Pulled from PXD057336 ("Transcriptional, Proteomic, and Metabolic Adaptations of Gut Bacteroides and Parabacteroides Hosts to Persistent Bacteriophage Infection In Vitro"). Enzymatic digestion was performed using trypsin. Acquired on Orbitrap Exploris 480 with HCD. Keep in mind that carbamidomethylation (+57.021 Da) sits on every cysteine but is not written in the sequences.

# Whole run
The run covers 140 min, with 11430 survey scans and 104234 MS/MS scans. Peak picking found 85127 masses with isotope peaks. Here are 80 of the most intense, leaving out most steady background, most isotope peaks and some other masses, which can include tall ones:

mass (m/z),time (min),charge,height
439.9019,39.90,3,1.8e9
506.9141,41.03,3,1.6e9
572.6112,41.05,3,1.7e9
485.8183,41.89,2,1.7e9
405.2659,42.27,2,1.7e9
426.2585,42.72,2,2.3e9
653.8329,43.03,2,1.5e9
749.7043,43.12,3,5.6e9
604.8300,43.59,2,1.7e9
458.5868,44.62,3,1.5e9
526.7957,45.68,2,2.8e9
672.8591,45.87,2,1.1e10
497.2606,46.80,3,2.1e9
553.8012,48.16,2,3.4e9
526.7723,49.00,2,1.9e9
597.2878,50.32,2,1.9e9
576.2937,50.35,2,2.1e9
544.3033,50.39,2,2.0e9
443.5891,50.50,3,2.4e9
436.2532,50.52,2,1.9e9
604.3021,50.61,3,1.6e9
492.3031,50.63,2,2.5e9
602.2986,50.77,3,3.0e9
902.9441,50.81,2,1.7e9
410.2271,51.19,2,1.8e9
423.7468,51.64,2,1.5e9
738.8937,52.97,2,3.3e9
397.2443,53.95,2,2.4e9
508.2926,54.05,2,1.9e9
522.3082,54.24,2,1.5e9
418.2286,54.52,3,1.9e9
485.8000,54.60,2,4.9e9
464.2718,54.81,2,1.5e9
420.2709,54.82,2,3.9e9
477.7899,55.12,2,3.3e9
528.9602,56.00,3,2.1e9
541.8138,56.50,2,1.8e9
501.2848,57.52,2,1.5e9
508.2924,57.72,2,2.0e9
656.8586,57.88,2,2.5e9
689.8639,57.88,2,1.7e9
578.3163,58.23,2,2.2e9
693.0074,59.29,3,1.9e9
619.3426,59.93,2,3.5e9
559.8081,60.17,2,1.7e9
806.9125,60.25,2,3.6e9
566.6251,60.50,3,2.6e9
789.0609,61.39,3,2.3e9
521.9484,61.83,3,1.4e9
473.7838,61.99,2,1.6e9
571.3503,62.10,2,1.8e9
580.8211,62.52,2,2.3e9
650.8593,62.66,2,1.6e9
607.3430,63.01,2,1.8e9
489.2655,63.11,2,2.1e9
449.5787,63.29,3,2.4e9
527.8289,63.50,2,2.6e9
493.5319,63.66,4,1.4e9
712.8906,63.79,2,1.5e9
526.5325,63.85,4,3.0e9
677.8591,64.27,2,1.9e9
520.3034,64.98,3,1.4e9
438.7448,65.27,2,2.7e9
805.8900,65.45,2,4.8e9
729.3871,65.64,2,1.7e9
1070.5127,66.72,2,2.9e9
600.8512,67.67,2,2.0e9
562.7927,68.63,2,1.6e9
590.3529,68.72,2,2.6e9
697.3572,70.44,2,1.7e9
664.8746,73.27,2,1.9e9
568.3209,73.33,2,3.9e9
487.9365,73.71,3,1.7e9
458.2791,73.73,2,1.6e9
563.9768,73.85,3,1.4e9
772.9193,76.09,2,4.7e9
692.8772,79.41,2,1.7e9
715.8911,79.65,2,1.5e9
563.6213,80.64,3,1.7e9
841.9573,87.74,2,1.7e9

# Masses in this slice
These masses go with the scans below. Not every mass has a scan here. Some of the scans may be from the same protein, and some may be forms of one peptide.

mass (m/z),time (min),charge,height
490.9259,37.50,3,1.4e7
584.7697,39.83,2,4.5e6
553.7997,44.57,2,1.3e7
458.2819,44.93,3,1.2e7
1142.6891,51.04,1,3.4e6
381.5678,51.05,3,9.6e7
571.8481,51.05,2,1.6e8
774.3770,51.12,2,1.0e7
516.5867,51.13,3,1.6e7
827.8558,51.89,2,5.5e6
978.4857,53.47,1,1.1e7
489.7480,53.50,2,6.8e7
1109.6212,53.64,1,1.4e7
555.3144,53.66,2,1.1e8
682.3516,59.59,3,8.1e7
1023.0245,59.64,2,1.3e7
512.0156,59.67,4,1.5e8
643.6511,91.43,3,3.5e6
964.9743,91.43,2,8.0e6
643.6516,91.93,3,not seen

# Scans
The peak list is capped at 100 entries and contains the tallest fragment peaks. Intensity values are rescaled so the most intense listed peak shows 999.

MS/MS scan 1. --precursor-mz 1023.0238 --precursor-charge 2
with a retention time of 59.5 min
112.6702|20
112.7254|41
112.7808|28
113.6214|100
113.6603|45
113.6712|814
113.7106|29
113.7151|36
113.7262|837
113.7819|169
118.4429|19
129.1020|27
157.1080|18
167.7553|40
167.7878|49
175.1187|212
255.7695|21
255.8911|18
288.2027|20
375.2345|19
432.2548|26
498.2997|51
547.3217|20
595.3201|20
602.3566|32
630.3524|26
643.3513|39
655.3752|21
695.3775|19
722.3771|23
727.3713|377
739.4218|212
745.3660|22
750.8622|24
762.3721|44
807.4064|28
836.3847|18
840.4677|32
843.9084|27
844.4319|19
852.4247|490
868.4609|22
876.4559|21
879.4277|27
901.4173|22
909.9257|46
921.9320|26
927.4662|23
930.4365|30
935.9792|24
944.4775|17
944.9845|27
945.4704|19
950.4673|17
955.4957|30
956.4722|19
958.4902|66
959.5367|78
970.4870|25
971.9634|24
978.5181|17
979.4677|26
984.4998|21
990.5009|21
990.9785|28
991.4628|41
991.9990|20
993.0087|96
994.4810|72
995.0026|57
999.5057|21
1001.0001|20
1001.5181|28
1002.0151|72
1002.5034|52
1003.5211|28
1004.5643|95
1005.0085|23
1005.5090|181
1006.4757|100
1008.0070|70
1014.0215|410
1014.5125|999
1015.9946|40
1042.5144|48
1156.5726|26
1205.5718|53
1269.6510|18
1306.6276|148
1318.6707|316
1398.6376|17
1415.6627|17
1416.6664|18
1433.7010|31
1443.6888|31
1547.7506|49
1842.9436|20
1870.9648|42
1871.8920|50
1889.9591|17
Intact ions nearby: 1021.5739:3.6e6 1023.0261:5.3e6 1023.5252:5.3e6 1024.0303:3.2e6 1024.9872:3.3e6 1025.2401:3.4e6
Candidate: LLDRNDLYSSEHGIGSIR (99%)
Labelled peaks: {"y1-H2O": 157.1080, "y1": 175.1187, "y2": 288.2027, "y3": 375.2345, "y4": 432.2548, "b4": 498.2997, "b5-NH3": 595.3201, "y6": 602.3566, "b6": 727.3713, "y7": 739.4218, "b13²⁺": 750.8622, "b14²⁺": 807.4064, "b7": 840.4677, "y15-NH3²⁺": 843.9084, "y15²⁺": 852.4247, "y8": 868.4609, "b16²⁺": 879.4277, "y16-NH3²⁺": 901.4173, "y16²⁺": 909.9257, "b17-NH3²⁺": 927.4662, "b17²⁺": 935.9792, "y9": 955.4957, "b8": 1003.5211, "precursor-H2O²⁺": 1014.0215, "precursor-NH3²⁺": 1014.5125, "y10": 1042.5144, "y11": 1205.5718, "b11": 1306.6276, "y12": 1318.6707, "y13-NH3": 1416.6664, "y13": 1433.7010, "b12": 1443.6888, "y14": 1547.7506}

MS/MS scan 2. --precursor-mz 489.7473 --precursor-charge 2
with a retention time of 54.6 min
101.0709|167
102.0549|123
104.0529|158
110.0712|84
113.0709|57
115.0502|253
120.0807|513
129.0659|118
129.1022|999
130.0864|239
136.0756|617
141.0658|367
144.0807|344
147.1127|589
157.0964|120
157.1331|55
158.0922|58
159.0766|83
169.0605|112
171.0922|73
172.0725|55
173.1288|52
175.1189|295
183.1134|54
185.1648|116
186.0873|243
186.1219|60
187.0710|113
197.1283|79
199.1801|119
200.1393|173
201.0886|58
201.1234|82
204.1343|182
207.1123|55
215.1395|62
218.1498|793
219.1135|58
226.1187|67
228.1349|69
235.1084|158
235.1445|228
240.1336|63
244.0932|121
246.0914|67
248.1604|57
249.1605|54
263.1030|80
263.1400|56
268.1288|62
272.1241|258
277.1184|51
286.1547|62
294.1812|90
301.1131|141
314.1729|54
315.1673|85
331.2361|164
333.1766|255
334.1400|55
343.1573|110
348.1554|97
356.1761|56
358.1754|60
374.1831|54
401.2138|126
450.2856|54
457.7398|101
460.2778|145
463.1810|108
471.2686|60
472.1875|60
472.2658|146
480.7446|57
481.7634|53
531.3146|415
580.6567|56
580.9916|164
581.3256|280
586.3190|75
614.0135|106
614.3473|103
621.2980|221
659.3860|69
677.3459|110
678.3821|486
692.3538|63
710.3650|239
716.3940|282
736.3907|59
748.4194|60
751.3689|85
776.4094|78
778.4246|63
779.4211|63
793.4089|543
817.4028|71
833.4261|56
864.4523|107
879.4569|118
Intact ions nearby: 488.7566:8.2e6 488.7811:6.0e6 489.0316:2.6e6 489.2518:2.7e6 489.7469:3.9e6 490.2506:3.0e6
Candidate: GGADFAEIAK (99%)
Labelled peaks: {"Imm-E": 102.0549, "b2": 115.0502, "Imm-F": 120.0807, "y1-H2O": 129.1022, "y1-NH3": 130.0864, "y1": 147.1127, "a3": 158.0922, "b3": 186.0873, "y2-H2O": 200.1393, "y2-NH3": 201.1234, "y2": 218.1498, "int GAD": 244.0932, "b4": 301.1131, "int AEI": 314.1729, "y3": 331.2361, "int ADF": 334.1400, "int FAE": 348.1554, "y4": 460.2778, "int DFAE": 463.1810, "precursor-H2O²⁺": 480.7446, "y5": 531.3146, "y6": 678.3821, "y7": 793.4089, "y8": 864.4523}

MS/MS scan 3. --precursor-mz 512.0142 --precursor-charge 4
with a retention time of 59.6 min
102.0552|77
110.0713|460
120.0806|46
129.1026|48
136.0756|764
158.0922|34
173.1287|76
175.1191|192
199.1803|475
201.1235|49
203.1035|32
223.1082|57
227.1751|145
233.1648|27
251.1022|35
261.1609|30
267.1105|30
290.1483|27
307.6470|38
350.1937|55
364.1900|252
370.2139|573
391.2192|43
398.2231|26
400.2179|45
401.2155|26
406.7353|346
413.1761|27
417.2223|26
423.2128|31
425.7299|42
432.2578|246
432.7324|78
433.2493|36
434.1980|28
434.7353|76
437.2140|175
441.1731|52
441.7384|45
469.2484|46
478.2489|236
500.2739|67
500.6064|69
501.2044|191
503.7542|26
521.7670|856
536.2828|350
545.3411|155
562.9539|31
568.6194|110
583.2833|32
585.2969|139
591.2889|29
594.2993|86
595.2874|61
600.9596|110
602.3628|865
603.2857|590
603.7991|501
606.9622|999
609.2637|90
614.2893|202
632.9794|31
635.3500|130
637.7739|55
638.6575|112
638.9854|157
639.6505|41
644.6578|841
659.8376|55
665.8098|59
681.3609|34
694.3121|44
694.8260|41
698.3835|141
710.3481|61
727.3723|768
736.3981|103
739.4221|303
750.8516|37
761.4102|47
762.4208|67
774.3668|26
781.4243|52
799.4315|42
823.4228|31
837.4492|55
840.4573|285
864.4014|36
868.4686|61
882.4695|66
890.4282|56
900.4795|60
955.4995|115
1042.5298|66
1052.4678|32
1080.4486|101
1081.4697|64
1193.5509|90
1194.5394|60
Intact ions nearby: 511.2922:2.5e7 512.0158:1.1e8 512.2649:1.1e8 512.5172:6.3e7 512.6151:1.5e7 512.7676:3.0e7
The same neutral mass as scan 1, at another charge and at about the same time. Shared peaks include that scan's b13²⁺, y1, y4, y6, y7, y8, y9 and y10.
Candidate: LLDRNDLYSSEHGIGSIR (99%)
Labelled peaks: {"Imm-E": 102.0552, "Imm-H": 110.0713, "Imm-Y": 136.0756, "y1-NH3": 158.0922, "int SI-CO": 173.1287, "y1": 175.1191, "a2": 199.1803, "int SI": 201.1235, "int YS-CO": 223.1082, "b2": 227.1751, "int YS": 251.1022, "int EH": 267.1105, "b6²⁺": 364.1900, "y7²⁺": 370.2139, "y8-H2O²⁺": 425.7299, "y4": 432.2578, "y8²⁺": 434.7353, "int SSEH": 441.1731, "y9-H2O²⁺": 469.2484, "y9²⁺": 478.2489, "int DRND": 501.2044, "y10²⁺": 521.7670, "y5": 545.3411, "y15³⁺": 568.6194, "y11-H2O²⁺": 594.2993, "y6": 602.3628, "y16³⁺": 606.9622, "y17³⁺": 644.6578, "y12²⁺": 659.8376, "b6-NH3": 710.3481, "b6": 727.3723, "y7": 739.4221, "b13²⁺": 750.8516, "b7-NH3": 823.4228, "b7": 840.4573, "y8": 868.4686, "y9": 955.4995, "y10": 1042.5298}
Apparently also in the isolation window: KAQEAGITTVVFDR, charge 3, m/z 512.28; its peaks: y2 290.1483, y3 437.2140, y4 536.2828, b6 585.2969, y5 635.3500, b7 698.3835, y6 736.3981, b8 799.4315, y7 837.4492, b9 900.4795

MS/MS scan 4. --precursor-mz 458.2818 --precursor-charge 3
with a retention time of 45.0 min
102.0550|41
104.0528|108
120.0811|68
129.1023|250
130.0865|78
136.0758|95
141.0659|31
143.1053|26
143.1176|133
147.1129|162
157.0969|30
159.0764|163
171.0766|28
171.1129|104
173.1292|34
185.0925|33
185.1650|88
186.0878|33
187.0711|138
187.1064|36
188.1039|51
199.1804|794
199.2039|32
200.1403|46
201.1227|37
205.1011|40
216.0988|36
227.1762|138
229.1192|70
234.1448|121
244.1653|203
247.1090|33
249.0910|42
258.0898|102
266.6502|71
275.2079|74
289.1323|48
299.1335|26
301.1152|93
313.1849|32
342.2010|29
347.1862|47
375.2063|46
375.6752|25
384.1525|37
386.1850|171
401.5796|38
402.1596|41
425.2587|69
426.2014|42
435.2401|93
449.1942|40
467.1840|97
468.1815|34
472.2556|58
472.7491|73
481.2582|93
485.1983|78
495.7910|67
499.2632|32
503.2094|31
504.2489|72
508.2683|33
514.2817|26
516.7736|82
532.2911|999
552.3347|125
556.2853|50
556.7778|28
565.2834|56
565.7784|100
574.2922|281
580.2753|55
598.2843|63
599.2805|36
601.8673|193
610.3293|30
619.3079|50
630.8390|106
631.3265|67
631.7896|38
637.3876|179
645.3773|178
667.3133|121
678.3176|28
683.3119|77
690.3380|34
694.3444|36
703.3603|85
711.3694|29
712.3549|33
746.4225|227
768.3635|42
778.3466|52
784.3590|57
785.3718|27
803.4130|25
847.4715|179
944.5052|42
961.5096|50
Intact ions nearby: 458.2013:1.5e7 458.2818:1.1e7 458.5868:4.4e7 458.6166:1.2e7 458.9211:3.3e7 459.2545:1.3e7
Candidate: VAVIKRPVEFSK (90%)
Labelled peaks: {"Imm-E": 102.0550, "Imm-F": 120.0811, "y1-H2O": 129.1023, "y1-NH3": 130.0865, "a2": 143.1176, "y1": 147.1129, "b2": 171.1129, "y2": 234.1448, "y10³⁺": 401.5796, "y11³⁺": 425.2587, "y8²⁺": 495.7910, "y9²⁺": 552.3347, "y10²⁺": 601.8673, "y11²⁺": 637.3876}
Apparently also in the isolation window: LIDANTTIPCKK, charge 3, m/z 458.59; its peaks: b2 227.1762, y2 275.2079, b3 342.2010, y3 435.2401, y4 532.2911, y5 645.3773, y6 746.4225, y7 847.4715, y8 961.5096

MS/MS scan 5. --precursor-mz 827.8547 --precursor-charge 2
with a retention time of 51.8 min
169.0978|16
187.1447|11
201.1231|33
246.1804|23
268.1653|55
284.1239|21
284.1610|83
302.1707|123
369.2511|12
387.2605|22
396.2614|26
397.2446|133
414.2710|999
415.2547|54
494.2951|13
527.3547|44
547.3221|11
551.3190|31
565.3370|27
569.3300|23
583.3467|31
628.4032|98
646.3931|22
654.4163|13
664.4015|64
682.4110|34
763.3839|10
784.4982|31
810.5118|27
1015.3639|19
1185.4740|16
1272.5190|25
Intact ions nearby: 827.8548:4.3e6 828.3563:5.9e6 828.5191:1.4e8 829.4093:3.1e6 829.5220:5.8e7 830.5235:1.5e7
Candidate: PGEVSGLYECGESDR (75%) or another sequence or form (25%)
Labelled peaks: {"b3": 284.1239, "y8": 1015.3639, "y10": 1185.4740, "y11": 1272.5190}

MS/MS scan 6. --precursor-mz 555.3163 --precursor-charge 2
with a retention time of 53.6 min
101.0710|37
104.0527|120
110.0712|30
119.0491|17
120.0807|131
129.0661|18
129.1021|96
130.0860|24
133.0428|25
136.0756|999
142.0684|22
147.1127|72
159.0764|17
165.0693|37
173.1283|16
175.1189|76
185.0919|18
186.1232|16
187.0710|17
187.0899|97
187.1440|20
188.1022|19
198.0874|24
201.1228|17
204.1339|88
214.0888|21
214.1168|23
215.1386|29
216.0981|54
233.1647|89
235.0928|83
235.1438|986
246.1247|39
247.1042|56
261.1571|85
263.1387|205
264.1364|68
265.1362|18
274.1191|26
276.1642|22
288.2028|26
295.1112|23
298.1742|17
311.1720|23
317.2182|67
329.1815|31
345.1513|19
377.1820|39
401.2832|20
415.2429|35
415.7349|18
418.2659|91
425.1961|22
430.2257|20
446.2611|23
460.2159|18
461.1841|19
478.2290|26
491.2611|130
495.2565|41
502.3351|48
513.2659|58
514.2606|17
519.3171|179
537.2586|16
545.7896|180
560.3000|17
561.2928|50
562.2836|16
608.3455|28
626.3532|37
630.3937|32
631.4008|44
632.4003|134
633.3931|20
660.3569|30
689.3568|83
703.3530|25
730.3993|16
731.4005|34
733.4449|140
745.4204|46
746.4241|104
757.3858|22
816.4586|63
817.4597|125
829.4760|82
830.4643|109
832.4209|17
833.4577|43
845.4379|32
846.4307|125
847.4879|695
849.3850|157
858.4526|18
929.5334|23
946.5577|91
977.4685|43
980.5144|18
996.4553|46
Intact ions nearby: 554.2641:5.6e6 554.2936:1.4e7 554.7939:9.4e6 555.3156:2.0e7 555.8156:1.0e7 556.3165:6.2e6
Candidate: YVNTITTLGK (99%)
Labelled peaks: {"y1-H2O": 129.1021, "y1-NH3": 130.0860, "Imm-Y": 136.0756, "y1": 147.1127, "y2-H2O": 186.1232, "int TI-CO": 187.1440, "int NT-CO": 188.1022, "int NT-H2O": 198.0874, "y2": 204.1339, "int VN": 214.1168, "int TI": 215.1386, "int NT": 216.0981, "a2": 235.1438, "b2": 263.1387, "int NTI-H2O": 311.1720, "y3": 317.2182, "int NTI": 329.1815, "b3": 377.1820, "y8-H2O²⁺": 415.2429, "y8-NH3²⁺": 415.7349, "y4": 418.2659, "b4-H2O": 460.2159, "b4": 478.2290, "y5": 519.3171, "y6": 632.4003, "y7": 733.4449, "y8-H2O": 829.4760, "y8-NH3": 830.4643, "y8": 847.4879, "y9-NH3": 929.5334, "y9": 946.5577}

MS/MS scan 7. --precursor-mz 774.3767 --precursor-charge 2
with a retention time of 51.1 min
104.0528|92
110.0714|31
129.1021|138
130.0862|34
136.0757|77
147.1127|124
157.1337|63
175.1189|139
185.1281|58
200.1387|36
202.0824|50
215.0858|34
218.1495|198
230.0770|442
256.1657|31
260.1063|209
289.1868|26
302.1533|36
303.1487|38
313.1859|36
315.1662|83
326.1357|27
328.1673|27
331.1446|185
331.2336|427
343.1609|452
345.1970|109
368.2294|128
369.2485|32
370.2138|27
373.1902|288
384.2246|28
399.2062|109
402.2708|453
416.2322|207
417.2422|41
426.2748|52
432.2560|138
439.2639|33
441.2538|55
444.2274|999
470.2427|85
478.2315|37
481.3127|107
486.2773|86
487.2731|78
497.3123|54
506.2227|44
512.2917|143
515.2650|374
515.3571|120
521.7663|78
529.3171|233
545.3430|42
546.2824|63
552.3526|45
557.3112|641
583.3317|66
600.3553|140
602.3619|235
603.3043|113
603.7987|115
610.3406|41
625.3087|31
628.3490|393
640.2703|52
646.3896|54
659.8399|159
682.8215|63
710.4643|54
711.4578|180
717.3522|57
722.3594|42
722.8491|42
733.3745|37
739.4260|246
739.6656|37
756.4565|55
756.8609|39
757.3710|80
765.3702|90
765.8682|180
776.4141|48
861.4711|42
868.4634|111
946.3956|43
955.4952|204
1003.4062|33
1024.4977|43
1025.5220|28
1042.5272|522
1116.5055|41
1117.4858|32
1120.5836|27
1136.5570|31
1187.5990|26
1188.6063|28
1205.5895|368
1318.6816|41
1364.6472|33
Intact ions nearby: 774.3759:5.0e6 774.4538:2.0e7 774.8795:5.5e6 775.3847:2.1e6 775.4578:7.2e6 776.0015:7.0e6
Compared with scan 3, this peptide measures about 497.29 Da lighter. The peaks in common include that scan's y6, y7, y7²⁺, y8, y9, y10, y10²⁺ and y12²⁺. Shifted by that mass: that scan's b6 to 230.0770 (b2 here), b7 to 343.1609 (b3 here).
Candidate: NDLYSSEHGIGSIR (99%)
Labelled peaks: {"Imm-H": 110.0714, "Imm-Y": 136.0757, "y1": 175.1189, "a2": 202.0824, "b2": 230.0770, "a3": 315.1662, "b3-NH3": 326.1357, "b3": 343.1609, "y7²⁺": 370.2138, "y4": 432.2560, "a4": 478.2315, "b4": 506.2227, "y10²⁺": 521.7663, "y5": 545.3430, "y6": 602.3619, "y11²⁺": 603.3043, "y12²⁺": 659.8399, "y13²⁺": 717.3522, "y7": 739.4260, "precursor-H2O²⁺": 765.3702, "precursor-NH3²⁺": 765.8682, "y8": 868.4634, "b8": 946.3956, "y9": 955.4952, "b9": 1003.4062, "y10": 1042.5272, "b10": 1116.5055, "y11": 1205.5895, "y12": 1318.6816}

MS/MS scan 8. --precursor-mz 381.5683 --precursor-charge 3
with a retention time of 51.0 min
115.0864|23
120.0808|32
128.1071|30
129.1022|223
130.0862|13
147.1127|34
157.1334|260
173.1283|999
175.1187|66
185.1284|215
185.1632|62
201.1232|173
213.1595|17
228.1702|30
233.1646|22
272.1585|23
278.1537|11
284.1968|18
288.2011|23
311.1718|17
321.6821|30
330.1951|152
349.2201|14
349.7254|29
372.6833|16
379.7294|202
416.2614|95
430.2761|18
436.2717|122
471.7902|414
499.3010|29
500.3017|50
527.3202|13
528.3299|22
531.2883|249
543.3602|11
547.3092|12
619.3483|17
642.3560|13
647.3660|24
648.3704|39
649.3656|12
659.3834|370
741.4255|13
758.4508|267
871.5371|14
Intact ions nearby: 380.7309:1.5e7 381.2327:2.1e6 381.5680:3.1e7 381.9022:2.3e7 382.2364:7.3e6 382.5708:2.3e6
Candidate: SLALVKDQLR (99%)
Labelled peaks: {"int LA-CO": 157.1334, "a2": 173.1283, "y1": 175.1187, "int LA": 185.1284, "int LV-CO": 185.1632, "b2": 201.1232, "int LV": 213.1595, "int VK": 228.1702, "b3": 272.1585, "int ALV": 284.1968, "y2": 288.2011, "y5-NH3²⁺": 321.6821, "y5²⁺": 330.1951, "y6²⁺": 379.7294, "y3": 416.2614, "y7²⁺": 436.2717, "y8²⁺": 471.7902, "y9²⁺": 528.3299, "y4": 531.2883, "y5-NH3": 642.3560, "y5": 659.3834, "y6-NH3": 741.4255, "y6": 758.4508, "y7": 871.5371}

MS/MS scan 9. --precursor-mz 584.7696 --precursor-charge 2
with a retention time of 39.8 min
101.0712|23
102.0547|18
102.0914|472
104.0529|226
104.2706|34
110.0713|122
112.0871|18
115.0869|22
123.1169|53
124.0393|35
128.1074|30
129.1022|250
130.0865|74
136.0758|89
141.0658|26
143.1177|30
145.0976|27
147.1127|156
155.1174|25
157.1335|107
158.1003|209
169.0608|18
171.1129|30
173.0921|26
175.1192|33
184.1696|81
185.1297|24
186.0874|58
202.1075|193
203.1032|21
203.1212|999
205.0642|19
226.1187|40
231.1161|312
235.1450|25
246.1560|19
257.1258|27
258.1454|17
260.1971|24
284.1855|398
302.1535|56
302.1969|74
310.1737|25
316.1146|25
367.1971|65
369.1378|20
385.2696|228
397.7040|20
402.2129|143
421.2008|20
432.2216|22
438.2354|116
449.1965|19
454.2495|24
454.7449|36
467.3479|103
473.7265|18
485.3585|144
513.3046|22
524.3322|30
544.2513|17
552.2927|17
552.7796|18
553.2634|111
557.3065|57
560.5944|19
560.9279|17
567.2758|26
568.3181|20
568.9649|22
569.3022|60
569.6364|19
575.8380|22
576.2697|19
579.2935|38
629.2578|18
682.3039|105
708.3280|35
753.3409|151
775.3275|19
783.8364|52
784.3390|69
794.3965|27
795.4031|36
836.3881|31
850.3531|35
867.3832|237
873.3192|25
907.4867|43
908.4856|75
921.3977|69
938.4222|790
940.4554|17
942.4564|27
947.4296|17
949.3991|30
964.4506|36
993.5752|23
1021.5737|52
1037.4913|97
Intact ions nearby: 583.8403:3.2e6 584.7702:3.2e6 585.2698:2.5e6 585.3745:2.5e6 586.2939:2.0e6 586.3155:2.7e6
Candidate: MVANAEDAGYK (99%)
Labelled peaks: {"Imm-E": 102.0547, "Imm-M": 104.0529, "y1-H2O": 129.1022, "y1-NH3": 130.0865, "Imm-Y": 136.0758, "int VA-CO": 143.1177, "y1": 147.1127, "int VA": 171.1129, "int AN": 186.0874, "a2": 203.1212, "b2": 231.1161, "int ANA": 257.1258, "b3": 302.1535, "y2": 310.1737, "int AED": 316.1146, "y3": 367.1971, "y4": 438.2354, "y5": 553.2634, "y6": 682.3039, "y7": 753.3409, "y8-NH3": 850.3531, "y8": 867.3832, "y9-NH3": 921.3977, "y9": 938.4222, "y10": 1037.4913}

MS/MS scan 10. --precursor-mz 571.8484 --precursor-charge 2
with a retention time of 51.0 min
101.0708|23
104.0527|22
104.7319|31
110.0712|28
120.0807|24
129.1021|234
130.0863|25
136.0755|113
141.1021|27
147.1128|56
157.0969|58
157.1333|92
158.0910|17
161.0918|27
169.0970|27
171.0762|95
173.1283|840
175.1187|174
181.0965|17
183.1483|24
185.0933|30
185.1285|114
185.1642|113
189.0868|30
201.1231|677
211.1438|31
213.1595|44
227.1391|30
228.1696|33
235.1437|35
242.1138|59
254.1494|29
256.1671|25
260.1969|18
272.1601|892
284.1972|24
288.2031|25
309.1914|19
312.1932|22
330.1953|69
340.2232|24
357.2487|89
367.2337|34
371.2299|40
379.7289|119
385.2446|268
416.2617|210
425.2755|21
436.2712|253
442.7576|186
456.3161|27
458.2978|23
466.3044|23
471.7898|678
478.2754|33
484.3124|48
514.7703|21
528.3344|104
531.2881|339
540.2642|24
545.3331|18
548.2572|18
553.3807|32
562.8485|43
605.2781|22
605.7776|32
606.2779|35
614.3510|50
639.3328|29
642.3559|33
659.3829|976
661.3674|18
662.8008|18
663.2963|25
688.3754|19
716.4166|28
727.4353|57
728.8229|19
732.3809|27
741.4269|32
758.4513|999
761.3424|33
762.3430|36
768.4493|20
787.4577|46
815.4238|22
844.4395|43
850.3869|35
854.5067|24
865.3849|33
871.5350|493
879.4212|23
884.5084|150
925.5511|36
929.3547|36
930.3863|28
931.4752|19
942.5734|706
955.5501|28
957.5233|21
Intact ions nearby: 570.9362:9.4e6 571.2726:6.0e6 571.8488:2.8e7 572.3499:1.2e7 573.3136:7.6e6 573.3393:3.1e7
The same neutral mass as scan 8, at another charge and at about the same time. Shared peaks include scan 8's y5, y5²⁺, y6, y6²⁺, y7, y7²⁺, y8²⁺ and y9²⁺.
Candidate: SLALVKDQLR (99%)
Labelled peaks: {"Imm-Q": 101.0708, "int LA-CO": 157.1333, "y1-NH3": 158.0910, "a2": 173.1283, "y1": 175.1187, "int LA": 185.1285, "int LV-CO": 185.1642, "b2": 201.1231, "int LV": 213.1595, "int VK": 228.1696, "b3-H2O": 254.1494, "b3": 272.1601, "int ALV": 284.1972, "y2": 288.2031, "y5²⁺": 330.1953, "a4": 357.2487, "b4-H2O": 367.2337, "y6²⁺": 379.7289, "b4": 385.2446, "y3": 416.2617, "y7²⁺": 436.2712, "a5": 456.3161, "b5-H2O": 466.3044, "y8²⁺": 471.7898, "b5": 484.3124, "y9²⁺": 528.3344, "y4": 531.2881, "y5-NH3": 642.3559, "y5": 659.3829, "b7": 727.4353, "y6-NH3": 741.4269, "y6": 758.4513, "y7-NH3": 854.5067, "y7": 871.5350, "y8-NH3": 925.5511, "y8": 942.5734}
Apparently also in the isolation window: TSAPAEEIVVK, charge 2, m/z 572.32; its peaks: y1 147.1128, b2 189.0868, y6 716.4166, y7 787.4577, y8 884.5084, y9 955.5501

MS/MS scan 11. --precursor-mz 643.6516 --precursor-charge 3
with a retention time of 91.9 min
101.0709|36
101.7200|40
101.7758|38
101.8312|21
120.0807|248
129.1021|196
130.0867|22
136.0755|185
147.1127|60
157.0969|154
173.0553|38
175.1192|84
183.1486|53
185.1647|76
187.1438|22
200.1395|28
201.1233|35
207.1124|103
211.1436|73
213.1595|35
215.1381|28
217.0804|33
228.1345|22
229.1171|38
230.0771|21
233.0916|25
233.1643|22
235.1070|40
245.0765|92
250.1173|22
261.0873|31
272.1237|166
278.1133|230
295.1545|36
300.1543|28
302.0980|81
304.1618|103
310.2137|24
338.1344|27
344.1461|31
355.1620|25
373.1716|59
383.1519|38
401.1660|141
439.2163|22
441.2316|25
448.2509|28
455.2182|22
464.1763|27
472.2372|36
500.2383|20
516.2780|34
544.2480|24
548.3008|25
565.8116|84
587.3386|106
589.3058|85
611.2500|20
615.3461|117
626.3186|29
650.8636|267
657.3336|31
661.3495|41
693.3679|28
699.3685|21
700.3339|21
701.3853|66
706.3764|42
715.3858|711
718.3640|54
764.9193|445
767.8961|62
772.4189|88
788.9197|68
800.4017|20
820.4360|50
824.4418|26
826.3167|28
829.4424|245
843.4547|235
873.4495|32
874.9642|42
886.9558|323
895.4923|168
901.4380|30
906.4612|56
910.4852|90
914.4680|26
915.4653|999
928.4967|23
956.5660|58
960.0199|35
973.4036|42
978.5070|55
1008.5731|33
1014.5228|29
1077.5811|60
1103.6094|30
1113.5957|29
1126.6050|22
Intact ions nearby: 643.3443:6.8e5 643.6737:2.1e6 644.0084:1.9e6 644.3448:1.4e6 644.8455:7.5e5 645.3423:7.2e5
Candidate: AYNDFSQFIAANPTLEK (99%)
Labelled peaks: {"Imm-Q": 101.0709, "Imm-F": 120.0807, "y1-H2O": 129.1021, "y1-NH3": 130.0867, "Imm-Y": 136.0755, "y1": 147.1127, "a2": 207.1124, "b2": 235.1070, "b4": 464.1763, "y5": 587.3386, "b5": 611.2500, "y6": 701.3853, "y7": 772.4189, "y8": 843.4547, "b8": 973.4036, "y10": 1103.6094}
Apparently also in the isolation window: YNLPVFLYEK, charge 2, m/z 643.35; its peaks: b2 278.1133, y3 439.2163, y5 699.3685, y7 895.4923, y8 1008.5731

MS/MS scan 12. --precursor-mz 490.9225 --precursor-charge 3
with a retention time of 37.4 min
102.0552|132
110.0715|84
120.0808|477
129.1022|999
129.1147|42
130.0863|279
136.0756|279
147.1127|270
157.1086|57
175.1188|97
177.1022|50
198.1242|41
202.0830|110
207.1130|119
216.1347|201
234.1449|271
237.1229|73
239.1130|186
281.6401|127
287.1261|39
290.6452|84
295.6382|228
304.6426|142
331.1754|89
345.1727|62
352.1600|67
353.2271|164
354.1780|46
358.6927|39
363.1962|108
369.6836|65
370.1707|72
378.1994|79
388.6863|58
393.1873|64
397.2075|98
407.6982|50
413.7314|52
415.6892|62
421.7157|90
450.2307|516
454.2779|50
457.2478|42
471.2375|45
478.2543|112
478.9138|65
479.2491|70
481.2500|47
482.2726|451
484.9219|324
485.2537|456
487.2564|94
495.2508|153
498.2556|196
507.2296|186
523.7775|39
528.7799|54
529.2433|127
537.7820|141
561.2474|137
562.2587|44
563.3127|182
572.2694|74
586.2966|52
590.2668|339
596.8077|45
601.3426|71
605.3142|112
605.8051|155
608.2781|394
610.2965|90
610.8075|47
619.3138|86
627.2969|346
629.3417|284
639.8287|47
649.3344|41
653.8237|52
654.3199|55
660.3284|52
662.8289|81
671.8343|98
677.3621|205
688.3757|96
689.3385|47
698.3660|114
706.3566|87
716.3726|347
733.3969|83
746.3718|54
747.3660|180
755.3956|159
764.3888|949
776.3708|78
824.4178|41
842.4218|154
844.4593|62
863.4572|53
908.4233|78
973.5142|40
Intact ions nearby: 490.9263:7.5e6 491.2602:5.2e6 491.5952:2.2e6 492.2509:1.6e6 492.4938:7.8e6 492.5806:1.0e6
Candidate: RPVEFSKETYSK (99%)
Labelled peaks: {"Imm-E": 102.0552, "Imm-F": 120.0808, "y1-H2O": 129.1022, "a1": 129.1147, "y1-NH3": 130.0863, "Imm-Y": 136.0756, "y1": 147.1127, "y2-H2O": 216.1347, "y2": 234.1449, "b3": 353.2271, "b6²⁺": 358.6927, "y6-NH3²⁺": 369.6836, "y6²⁺": 378.1994, "y3": 397.2075, "b7-H2O²⁺": 413.7314, "y7²⁺": 421.7157, "a4": 454.2779, "b8-H2O²⁺": 478.2543, "b4": 482.2726, "precursor-H2O³⁺": 484.9219, "precursor-NH3³⁺": 485.2537, "b8²⁺": 487.2564, "y8²⁺": 495.2508, "y4": 498.2556, "b9-H2O²⁺": 528.7799, "b9²⁺": 537.7820, "a5": 601.3426, "b10-NH3²⁺": 610.8075, "b10²⁺": 619.3138, "y5": 627.2969, "b5": 629.3417, "b11-H2O²⁺": 653.8237, "b11-NH3²⁺": 654.3199, "b11²⁺": 662.8289, "a6": 688.3757, "b6-H2O": 698.3660, "b6": 716.3726, "y6": 755.3956, "y7-H2O": 824.4178, "y7": 842.4218, "b7": 844.4593, "b8": 973.5142}
Apparently also in the isolation window: HTPGNTVSNLSSTR, charge 3, m/z 490.91; its peaks: y1 175.1188, b2 239.1130, y3 363.1962, b4 393.1873, y4 450.2307, b5 507.2296, y5 563.3127, b6 608.2781, y6 677.3621, y7 764.3888, y8 863.4572, b9 908.4233

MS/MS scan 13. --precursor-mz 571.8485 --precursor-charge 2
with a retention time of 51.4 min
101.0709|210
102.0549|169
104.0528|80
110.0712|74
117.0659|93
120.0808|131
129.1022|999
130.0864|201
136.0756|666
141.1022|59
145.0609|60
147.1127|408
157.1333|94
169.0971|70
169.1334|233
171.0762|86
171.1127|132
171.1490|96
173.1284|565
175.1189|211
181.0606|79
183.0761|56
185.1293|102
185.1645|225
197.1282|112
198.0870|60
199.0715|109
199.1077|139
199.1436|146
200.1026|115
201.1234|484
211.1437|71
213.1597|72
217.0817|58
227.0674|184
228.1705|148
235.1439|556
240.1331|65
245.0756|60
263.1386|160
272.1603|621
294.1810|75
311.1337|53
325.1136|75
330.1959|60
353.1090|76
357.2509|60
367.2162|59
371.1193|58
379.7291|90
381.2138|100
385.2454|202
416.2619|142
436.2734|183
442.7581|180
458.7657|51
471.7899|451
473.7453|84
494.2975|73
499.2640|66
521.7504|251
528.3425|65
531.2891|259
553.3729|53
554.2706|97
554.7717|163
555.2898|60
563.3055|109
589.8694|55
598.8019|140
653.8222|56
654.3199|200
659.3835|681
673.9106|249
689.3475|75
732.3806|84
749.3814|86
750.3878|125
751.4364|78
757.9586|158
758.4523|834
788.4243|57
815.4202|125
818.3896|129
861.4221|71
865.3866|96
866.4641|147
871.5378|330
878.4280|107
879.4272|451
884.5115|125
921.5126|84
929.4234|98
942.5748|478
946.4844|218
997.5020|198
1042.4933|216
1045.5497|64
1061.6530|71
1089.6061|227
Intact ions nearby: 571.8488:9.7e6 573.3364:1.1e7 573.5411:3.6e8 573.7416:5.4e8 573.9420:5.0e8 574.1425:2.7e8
The same precursor as scan 10 and at about the same time. The peaks in common include that scan's y5, y5²⁺, y6, y6²⁺, y7, y7²⁺, y8 and y8²⁺.
Candidate: SLALVKDQLR (99%)
Labelled peaks: {"Imm-Q": 101.0709, "a2": 173.1284, "y1": 175.1189, "b2": 201.1234, "b3": 272.1603, "y5²⁺": 330.1959, "a4": 357.2509, "y6²⁺": 379.7291, "b4": 385.2454, "y3": 416.2619, "y7²⁺": 436.2734, "y8²⁺": 471.7899, "y4": 531.2891, "y5": 659.3835, "y6": 758.4523, "y7": 871.5378, "y8": 942.5748}
Apparently also in the isolation window: EDGSQAQMDEKLSFK, charge 3, m/z 571.60; its peaks: y1 147.1127, b2 245.0756, y2 294.1810, y3 381.2138, y4 494.2975, y6 751.4364, y7 866.4641, y8 997.5020

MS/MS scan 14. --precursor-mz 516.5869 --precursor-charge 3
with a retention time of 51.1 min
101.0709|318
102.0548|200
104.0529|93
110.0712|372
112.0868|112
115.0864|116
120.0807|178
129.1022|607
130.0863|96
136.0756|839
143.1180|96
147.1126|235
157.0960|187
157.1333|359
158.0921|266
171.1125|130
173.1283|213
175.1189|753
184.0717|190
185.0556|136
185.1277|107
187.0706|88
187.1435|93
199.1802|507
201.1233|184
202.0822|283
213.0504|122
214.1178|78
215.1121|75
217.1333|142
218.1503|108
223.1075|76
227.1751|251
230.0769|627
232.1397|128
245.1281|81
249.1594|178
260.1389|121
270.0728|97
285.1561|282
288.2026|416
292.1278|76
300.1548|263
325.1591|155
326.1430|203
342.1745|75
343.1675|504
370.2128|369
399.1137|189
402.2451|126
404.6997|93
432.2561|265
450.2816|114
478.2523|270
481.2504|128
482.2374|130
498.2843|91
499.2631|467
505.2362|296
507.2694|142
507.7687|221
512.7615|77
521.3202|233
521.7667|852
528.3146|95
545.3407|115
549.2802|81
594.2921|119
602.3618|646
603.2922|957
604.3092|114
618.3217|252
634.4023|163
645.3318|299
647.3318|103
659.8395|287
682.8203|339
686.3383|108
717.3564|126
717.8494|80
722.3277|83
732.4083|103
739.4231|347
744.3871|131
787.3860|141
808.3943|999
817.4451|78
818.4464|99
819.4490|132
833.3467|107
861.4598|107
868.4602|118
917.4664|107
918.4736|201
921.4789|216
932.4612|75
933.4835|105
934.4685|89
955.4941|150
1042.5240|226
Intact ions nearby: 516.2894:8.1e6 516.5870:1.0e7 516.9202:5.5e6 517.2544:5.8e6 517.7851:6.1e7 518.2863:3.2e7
The same neutral mass as scan 7, in a different charge state and at about the same time. Shared peaks include that scan's y7²⁺, y8, y9, y10, y10²⁺, y11²⁺, y12²⁺ and y13²⁺.
Candidate: NDLYSSEHGIGSIR (99%)
Labelled peaks: {"Imm-E": 102.0548, "Imm-H": 110.0712, "Imm-R-NH3": 112.0868, "Imm-Y": 136.0756, "y1-NH3": 158.0921, "int SI-CO": 173.1283, "y1": 175.1189, "int SI": 201.1233, "a2": 202.0822, "b2-NH3": 213.0504, "b2": 230.0769, "y2": 288.2026, "y7²⁺": 370.2128, "y4": 432.2561, "y9²⁺": 478.2523, "y10-H2O²⁺": 512.7615, "y10²⁺": 521.7667, "y5-NH3": 528.3146, "y5": 545.3407, "y11-H2O²⁺": 594.2921, "y6": 602.3618, "y11²⁺": 603.2922, "y12²⁺": 659.8395, "y13²⁺": 717.3564, "y7": 739.4231, "y8": 868.4602, "y9": 955.4941, "y10": 1042.5240}
Apparently also in the isolation window: IGEIIGGSER, charge 2, m/z 515.78; its peaks: b2 171.1125, b3 300.1548, y5 505.2362, y6 618.3217, y9 917.4664

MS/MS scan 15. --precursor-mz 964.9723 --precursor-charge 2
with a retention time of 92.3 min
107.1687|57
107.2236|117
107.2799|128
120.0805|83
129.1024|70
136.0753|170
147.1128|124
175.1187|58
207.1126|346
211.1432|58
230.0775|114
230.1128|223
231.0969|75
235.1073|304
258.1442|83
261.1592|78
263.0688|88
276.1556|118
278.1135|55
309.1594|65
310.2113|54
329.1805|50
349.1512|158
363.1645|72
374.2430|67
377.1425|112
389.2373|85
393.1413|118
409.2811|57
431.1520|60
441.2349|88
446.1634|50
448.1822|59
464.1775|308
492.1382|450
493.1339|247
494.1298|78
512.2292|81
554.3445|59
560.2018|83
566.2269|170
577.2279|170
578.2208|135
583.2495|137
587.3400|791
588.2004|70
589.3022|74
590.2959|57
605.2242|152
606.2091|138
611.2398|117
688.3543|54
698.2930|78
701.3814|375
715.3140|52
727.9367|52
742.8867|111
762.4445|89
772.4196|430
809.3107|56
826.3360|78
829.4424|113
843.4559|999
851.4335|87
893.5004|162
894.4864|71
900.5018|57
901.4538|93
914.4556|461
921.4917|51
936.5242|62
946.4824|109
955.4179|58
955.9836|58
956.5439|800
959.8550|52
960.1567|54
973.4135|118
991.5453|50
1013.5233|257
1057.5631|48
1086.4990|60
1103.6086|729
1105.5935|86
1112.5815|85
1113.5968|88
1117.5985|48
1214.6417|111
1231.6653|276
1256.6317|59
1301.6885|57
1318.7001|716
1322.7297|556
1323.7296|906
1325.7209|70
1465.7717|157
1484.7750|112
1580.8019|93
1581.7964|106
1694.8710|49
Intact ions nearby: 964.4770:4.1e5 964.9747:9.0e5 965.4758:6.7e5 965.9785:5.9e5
The same neutral mass as scan 11, at another charge and at about the same time. The peaks in common include scan 11's b5, b8, y1, y5, y6, y7, y8 and y10.
Candidate: AYNDFSQFIAANPTLEK (99%)
Labelled peaks: {"Imm-F": 120.0805, "y1-H2O": 129.1024, "Imm-Y": 136.0753, "y1": 147.1128, "a2": 207.1126, "int ND": 230.0775, "b2": 235.1073, "y2-H2O": 258.1442, "int FI": 261.1592, "y2": 276.1556, "int YN": 278.1135, "b3": 349.1512, "int FSQ": 363.1645, "int NDF": 377.1425, "y3": 389.2373, "int YND": 393.1413, "int PTLE": 441.2349, "b4-H2O": 446.1634, "b4": 464.1775, "a5": 583.2495, "y5": 587.3400, "b5": 611.2398, "y6": 701.3814, "y7": 772.4196, "b7-NH3": 809.3107, "b7": 826.3360, "y8": 843.4559, "y9": 956.5439, "b8": 973.4135, "b9": 1086.4990, "y10": 1103.6086, "y11-NH3": 1214.6417, "y11": 1231.6653, "y12": 1318.7001, "y13": 1465.7717, "y14": 1580.8019, "y14 iso1": 1581.7964}
Apparently also in the isolation window: M(ox)DNDIPLVVPEVNAADAK, charge 2, m/z 963.98; its peaks: b2 263.0688, b4 492.1382, b5 605.2242, y9 914.4556, y10 1013.5233, y13 1322.7297

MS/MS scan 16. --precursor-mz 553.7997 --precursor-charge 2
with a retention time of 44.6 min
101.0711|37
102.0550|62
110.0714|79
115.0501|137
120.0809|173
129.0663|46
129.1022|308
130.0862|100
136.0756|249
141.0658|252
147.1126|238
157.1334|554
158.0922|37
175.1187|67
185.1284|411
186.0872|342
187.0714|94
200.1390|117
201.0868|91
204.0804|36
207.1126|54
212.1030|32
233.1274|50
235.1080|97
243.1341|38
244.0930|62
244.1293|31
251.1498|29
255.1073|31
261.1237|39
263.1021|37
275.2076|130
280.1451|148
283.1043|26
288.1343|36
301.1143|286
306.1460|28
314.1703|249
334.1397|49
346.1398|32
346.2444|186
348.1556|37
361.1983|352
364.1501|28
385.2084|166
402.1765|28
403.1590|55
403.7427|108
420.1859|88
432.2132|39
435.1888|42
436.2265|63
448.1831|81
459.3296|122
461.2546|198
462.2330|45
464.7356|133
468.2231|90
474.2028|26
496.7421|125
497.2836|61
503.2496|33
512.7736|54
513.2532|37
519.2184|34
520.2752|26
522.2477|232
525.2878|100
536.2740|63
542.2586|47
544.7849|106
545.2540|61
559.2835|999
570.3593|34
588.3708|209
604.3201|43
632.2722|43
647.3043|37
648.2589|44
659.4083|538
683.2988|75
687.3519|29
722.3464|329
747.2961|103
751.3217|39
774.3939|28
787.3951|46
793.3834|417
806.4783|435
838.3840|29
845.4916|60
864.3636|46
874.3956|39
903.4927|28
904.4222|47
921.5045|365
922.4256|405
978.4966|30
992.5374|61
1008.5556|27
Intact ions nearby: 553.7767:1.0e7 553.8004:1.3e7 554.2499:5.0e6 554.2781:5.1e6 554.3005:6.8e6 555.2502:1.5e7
Against scan 2, this peptide measures about 128.10 Da heavier. Shared peaks include scan 2's b2, b3, b4 and y1. Shifted by that mass: that scan's y3 to 459.3296 (y4 here), y4 to 588.3708 (y5 here), y5 to 659.4083 (y6 here), y6 to 806.4783 (y7 here), y7 to 921.5045 (y8 here).
Candidate: GGADFAEIAKK (90%)
Labelled peaks: {"Imm-E": 102.0550, "b2": 115.0501, "Imm-F": 120.0809, "y1-H2O": 129.1022, "y1-NH3": 130.0862, "y1": 147.1126, "a3": 158.0922, "b3": 186.0872, "int GAD": 244.0930, "y2": 275.2076, "b4-H2O": 283.1043, "b4": 301.1143, "int AEI": 314.1703, "int ADF": 334.1397, "y3": 346.2444, "int FAE": 348.1556, "int AEIA": 385.2084, "y7²⁺": 403.7427, "a5": 420.1859, "b5": 448.1831, "y4": 459.3296, "y8²⁺": 461.2546, "b6": 519.2184, "y10²⁺": 525.2878, "precursor-H2O²⁺": 544.7849, "y5-H2O": 570.3593, "y5": 588.3708, "b7": 648.2589, "y6": 659.4083, "y7": 806.4783, "y8-H2O": 903.4927, "y8": 921.5045, "y9": 992.5374}

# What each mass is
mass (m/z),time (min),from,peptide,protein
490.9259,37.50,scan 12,RPVEFSKETYSK,Peptidylprolyl isomerase (A0AAQ0LQM7)
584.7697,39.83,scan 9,MVANAEDAGYK,Peptidylprolyl isomerase (A0AAQ0LQM7)
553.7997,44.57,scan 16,GGADFAEIAKK,Peptidylprolyl isomerase (A0AAQ0LQM7)
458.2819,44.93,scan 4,VAVIKRPVEFSK,Peptidylprolyl isomerase (A0AAQ0LQM7)
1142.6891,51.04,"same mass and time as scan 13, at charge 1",SLALVKDQLR,Peptidylprolyl isomerase (A0AAQ0LQM7)
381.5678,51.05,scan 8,SLALVKDQLR,Peptidylprolyl isomerase (A0AAQ0LQM7)
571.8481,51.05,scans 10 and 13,SLALVKDQLR,Peptidylprolyl isomerase (A0AAQ0LQM7)
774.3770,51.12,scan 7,NDLYSSEHGIGSIR,Peptidylprolyl isomerase (A0AAQ0LQM7)
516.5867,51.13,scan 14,NDLYSSEHGIGSIR,Peptidylprolyl isomerase (A0AAQ0LQM7)
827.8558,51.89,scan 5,PGEVSGLYECGESDR (uncertain),"Peptidylprolyl isomerase (A0AAQ0LQM7), if the peptide is right"
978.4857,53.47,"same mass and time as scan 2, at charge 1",GGADFAEIAK,Peptidylprolyl isomerase (A0AAQ0LQM7)
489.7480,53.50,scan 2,GGADFAEIAK,Peptidylprolyl isomerase (A0AAQ0LQM7)
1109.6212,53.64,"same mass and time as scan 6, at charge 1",YVNTITTLGK,Peptidylprolyl isomerase (A0AAQ0LQM7)
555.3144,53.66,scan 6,YVNTITTLGK,Peptidylprolyl isomerase (A0AAQ0LQM7)
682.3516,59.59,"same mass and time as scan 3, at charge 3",LLDRNDLYSSEHGIGSIR,Peptidylprolyl isomerase (A0AAQ0LQM7)
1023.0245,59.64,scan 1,LLDRNDLYSSEHGIGSIR,Peptidylprolyl isomerase (A0AAQ0LQM7)
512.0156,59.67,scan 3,LLDRNDLYSSEHGIGSIR,Peptidylprolyl isomerase (A0AAQ0LQM7)
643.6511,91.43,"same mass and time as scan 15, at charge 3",AYNDFSQFIAANPTLEK,Peptidylprolyl isomerase (A0AAQ0LQM7)
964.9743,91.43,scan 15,AYNDFSQFIAANPTLEK,Peptidylprolyl isomerase (A0AAQ0LQM7)
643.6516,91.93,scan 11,AYNDFSQFIAANPTLEK,Peptidylprolyl isomerase (A0AAQ0LQM7)

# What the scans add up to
- Scans 1, 2, 3, 4, 6, 7, 8, 9, 10, 11, 12, 13, 14, 15 and 16: 10 peptides of Peptidylprolyl isomerase (DWX27_04350, A0AAQ0LQM7, Bacteroides intestinalis). These scans cover residues 388-398, 425-434, 463-525 and 569-578 of its 712 residues. Scan 5 may belong here too.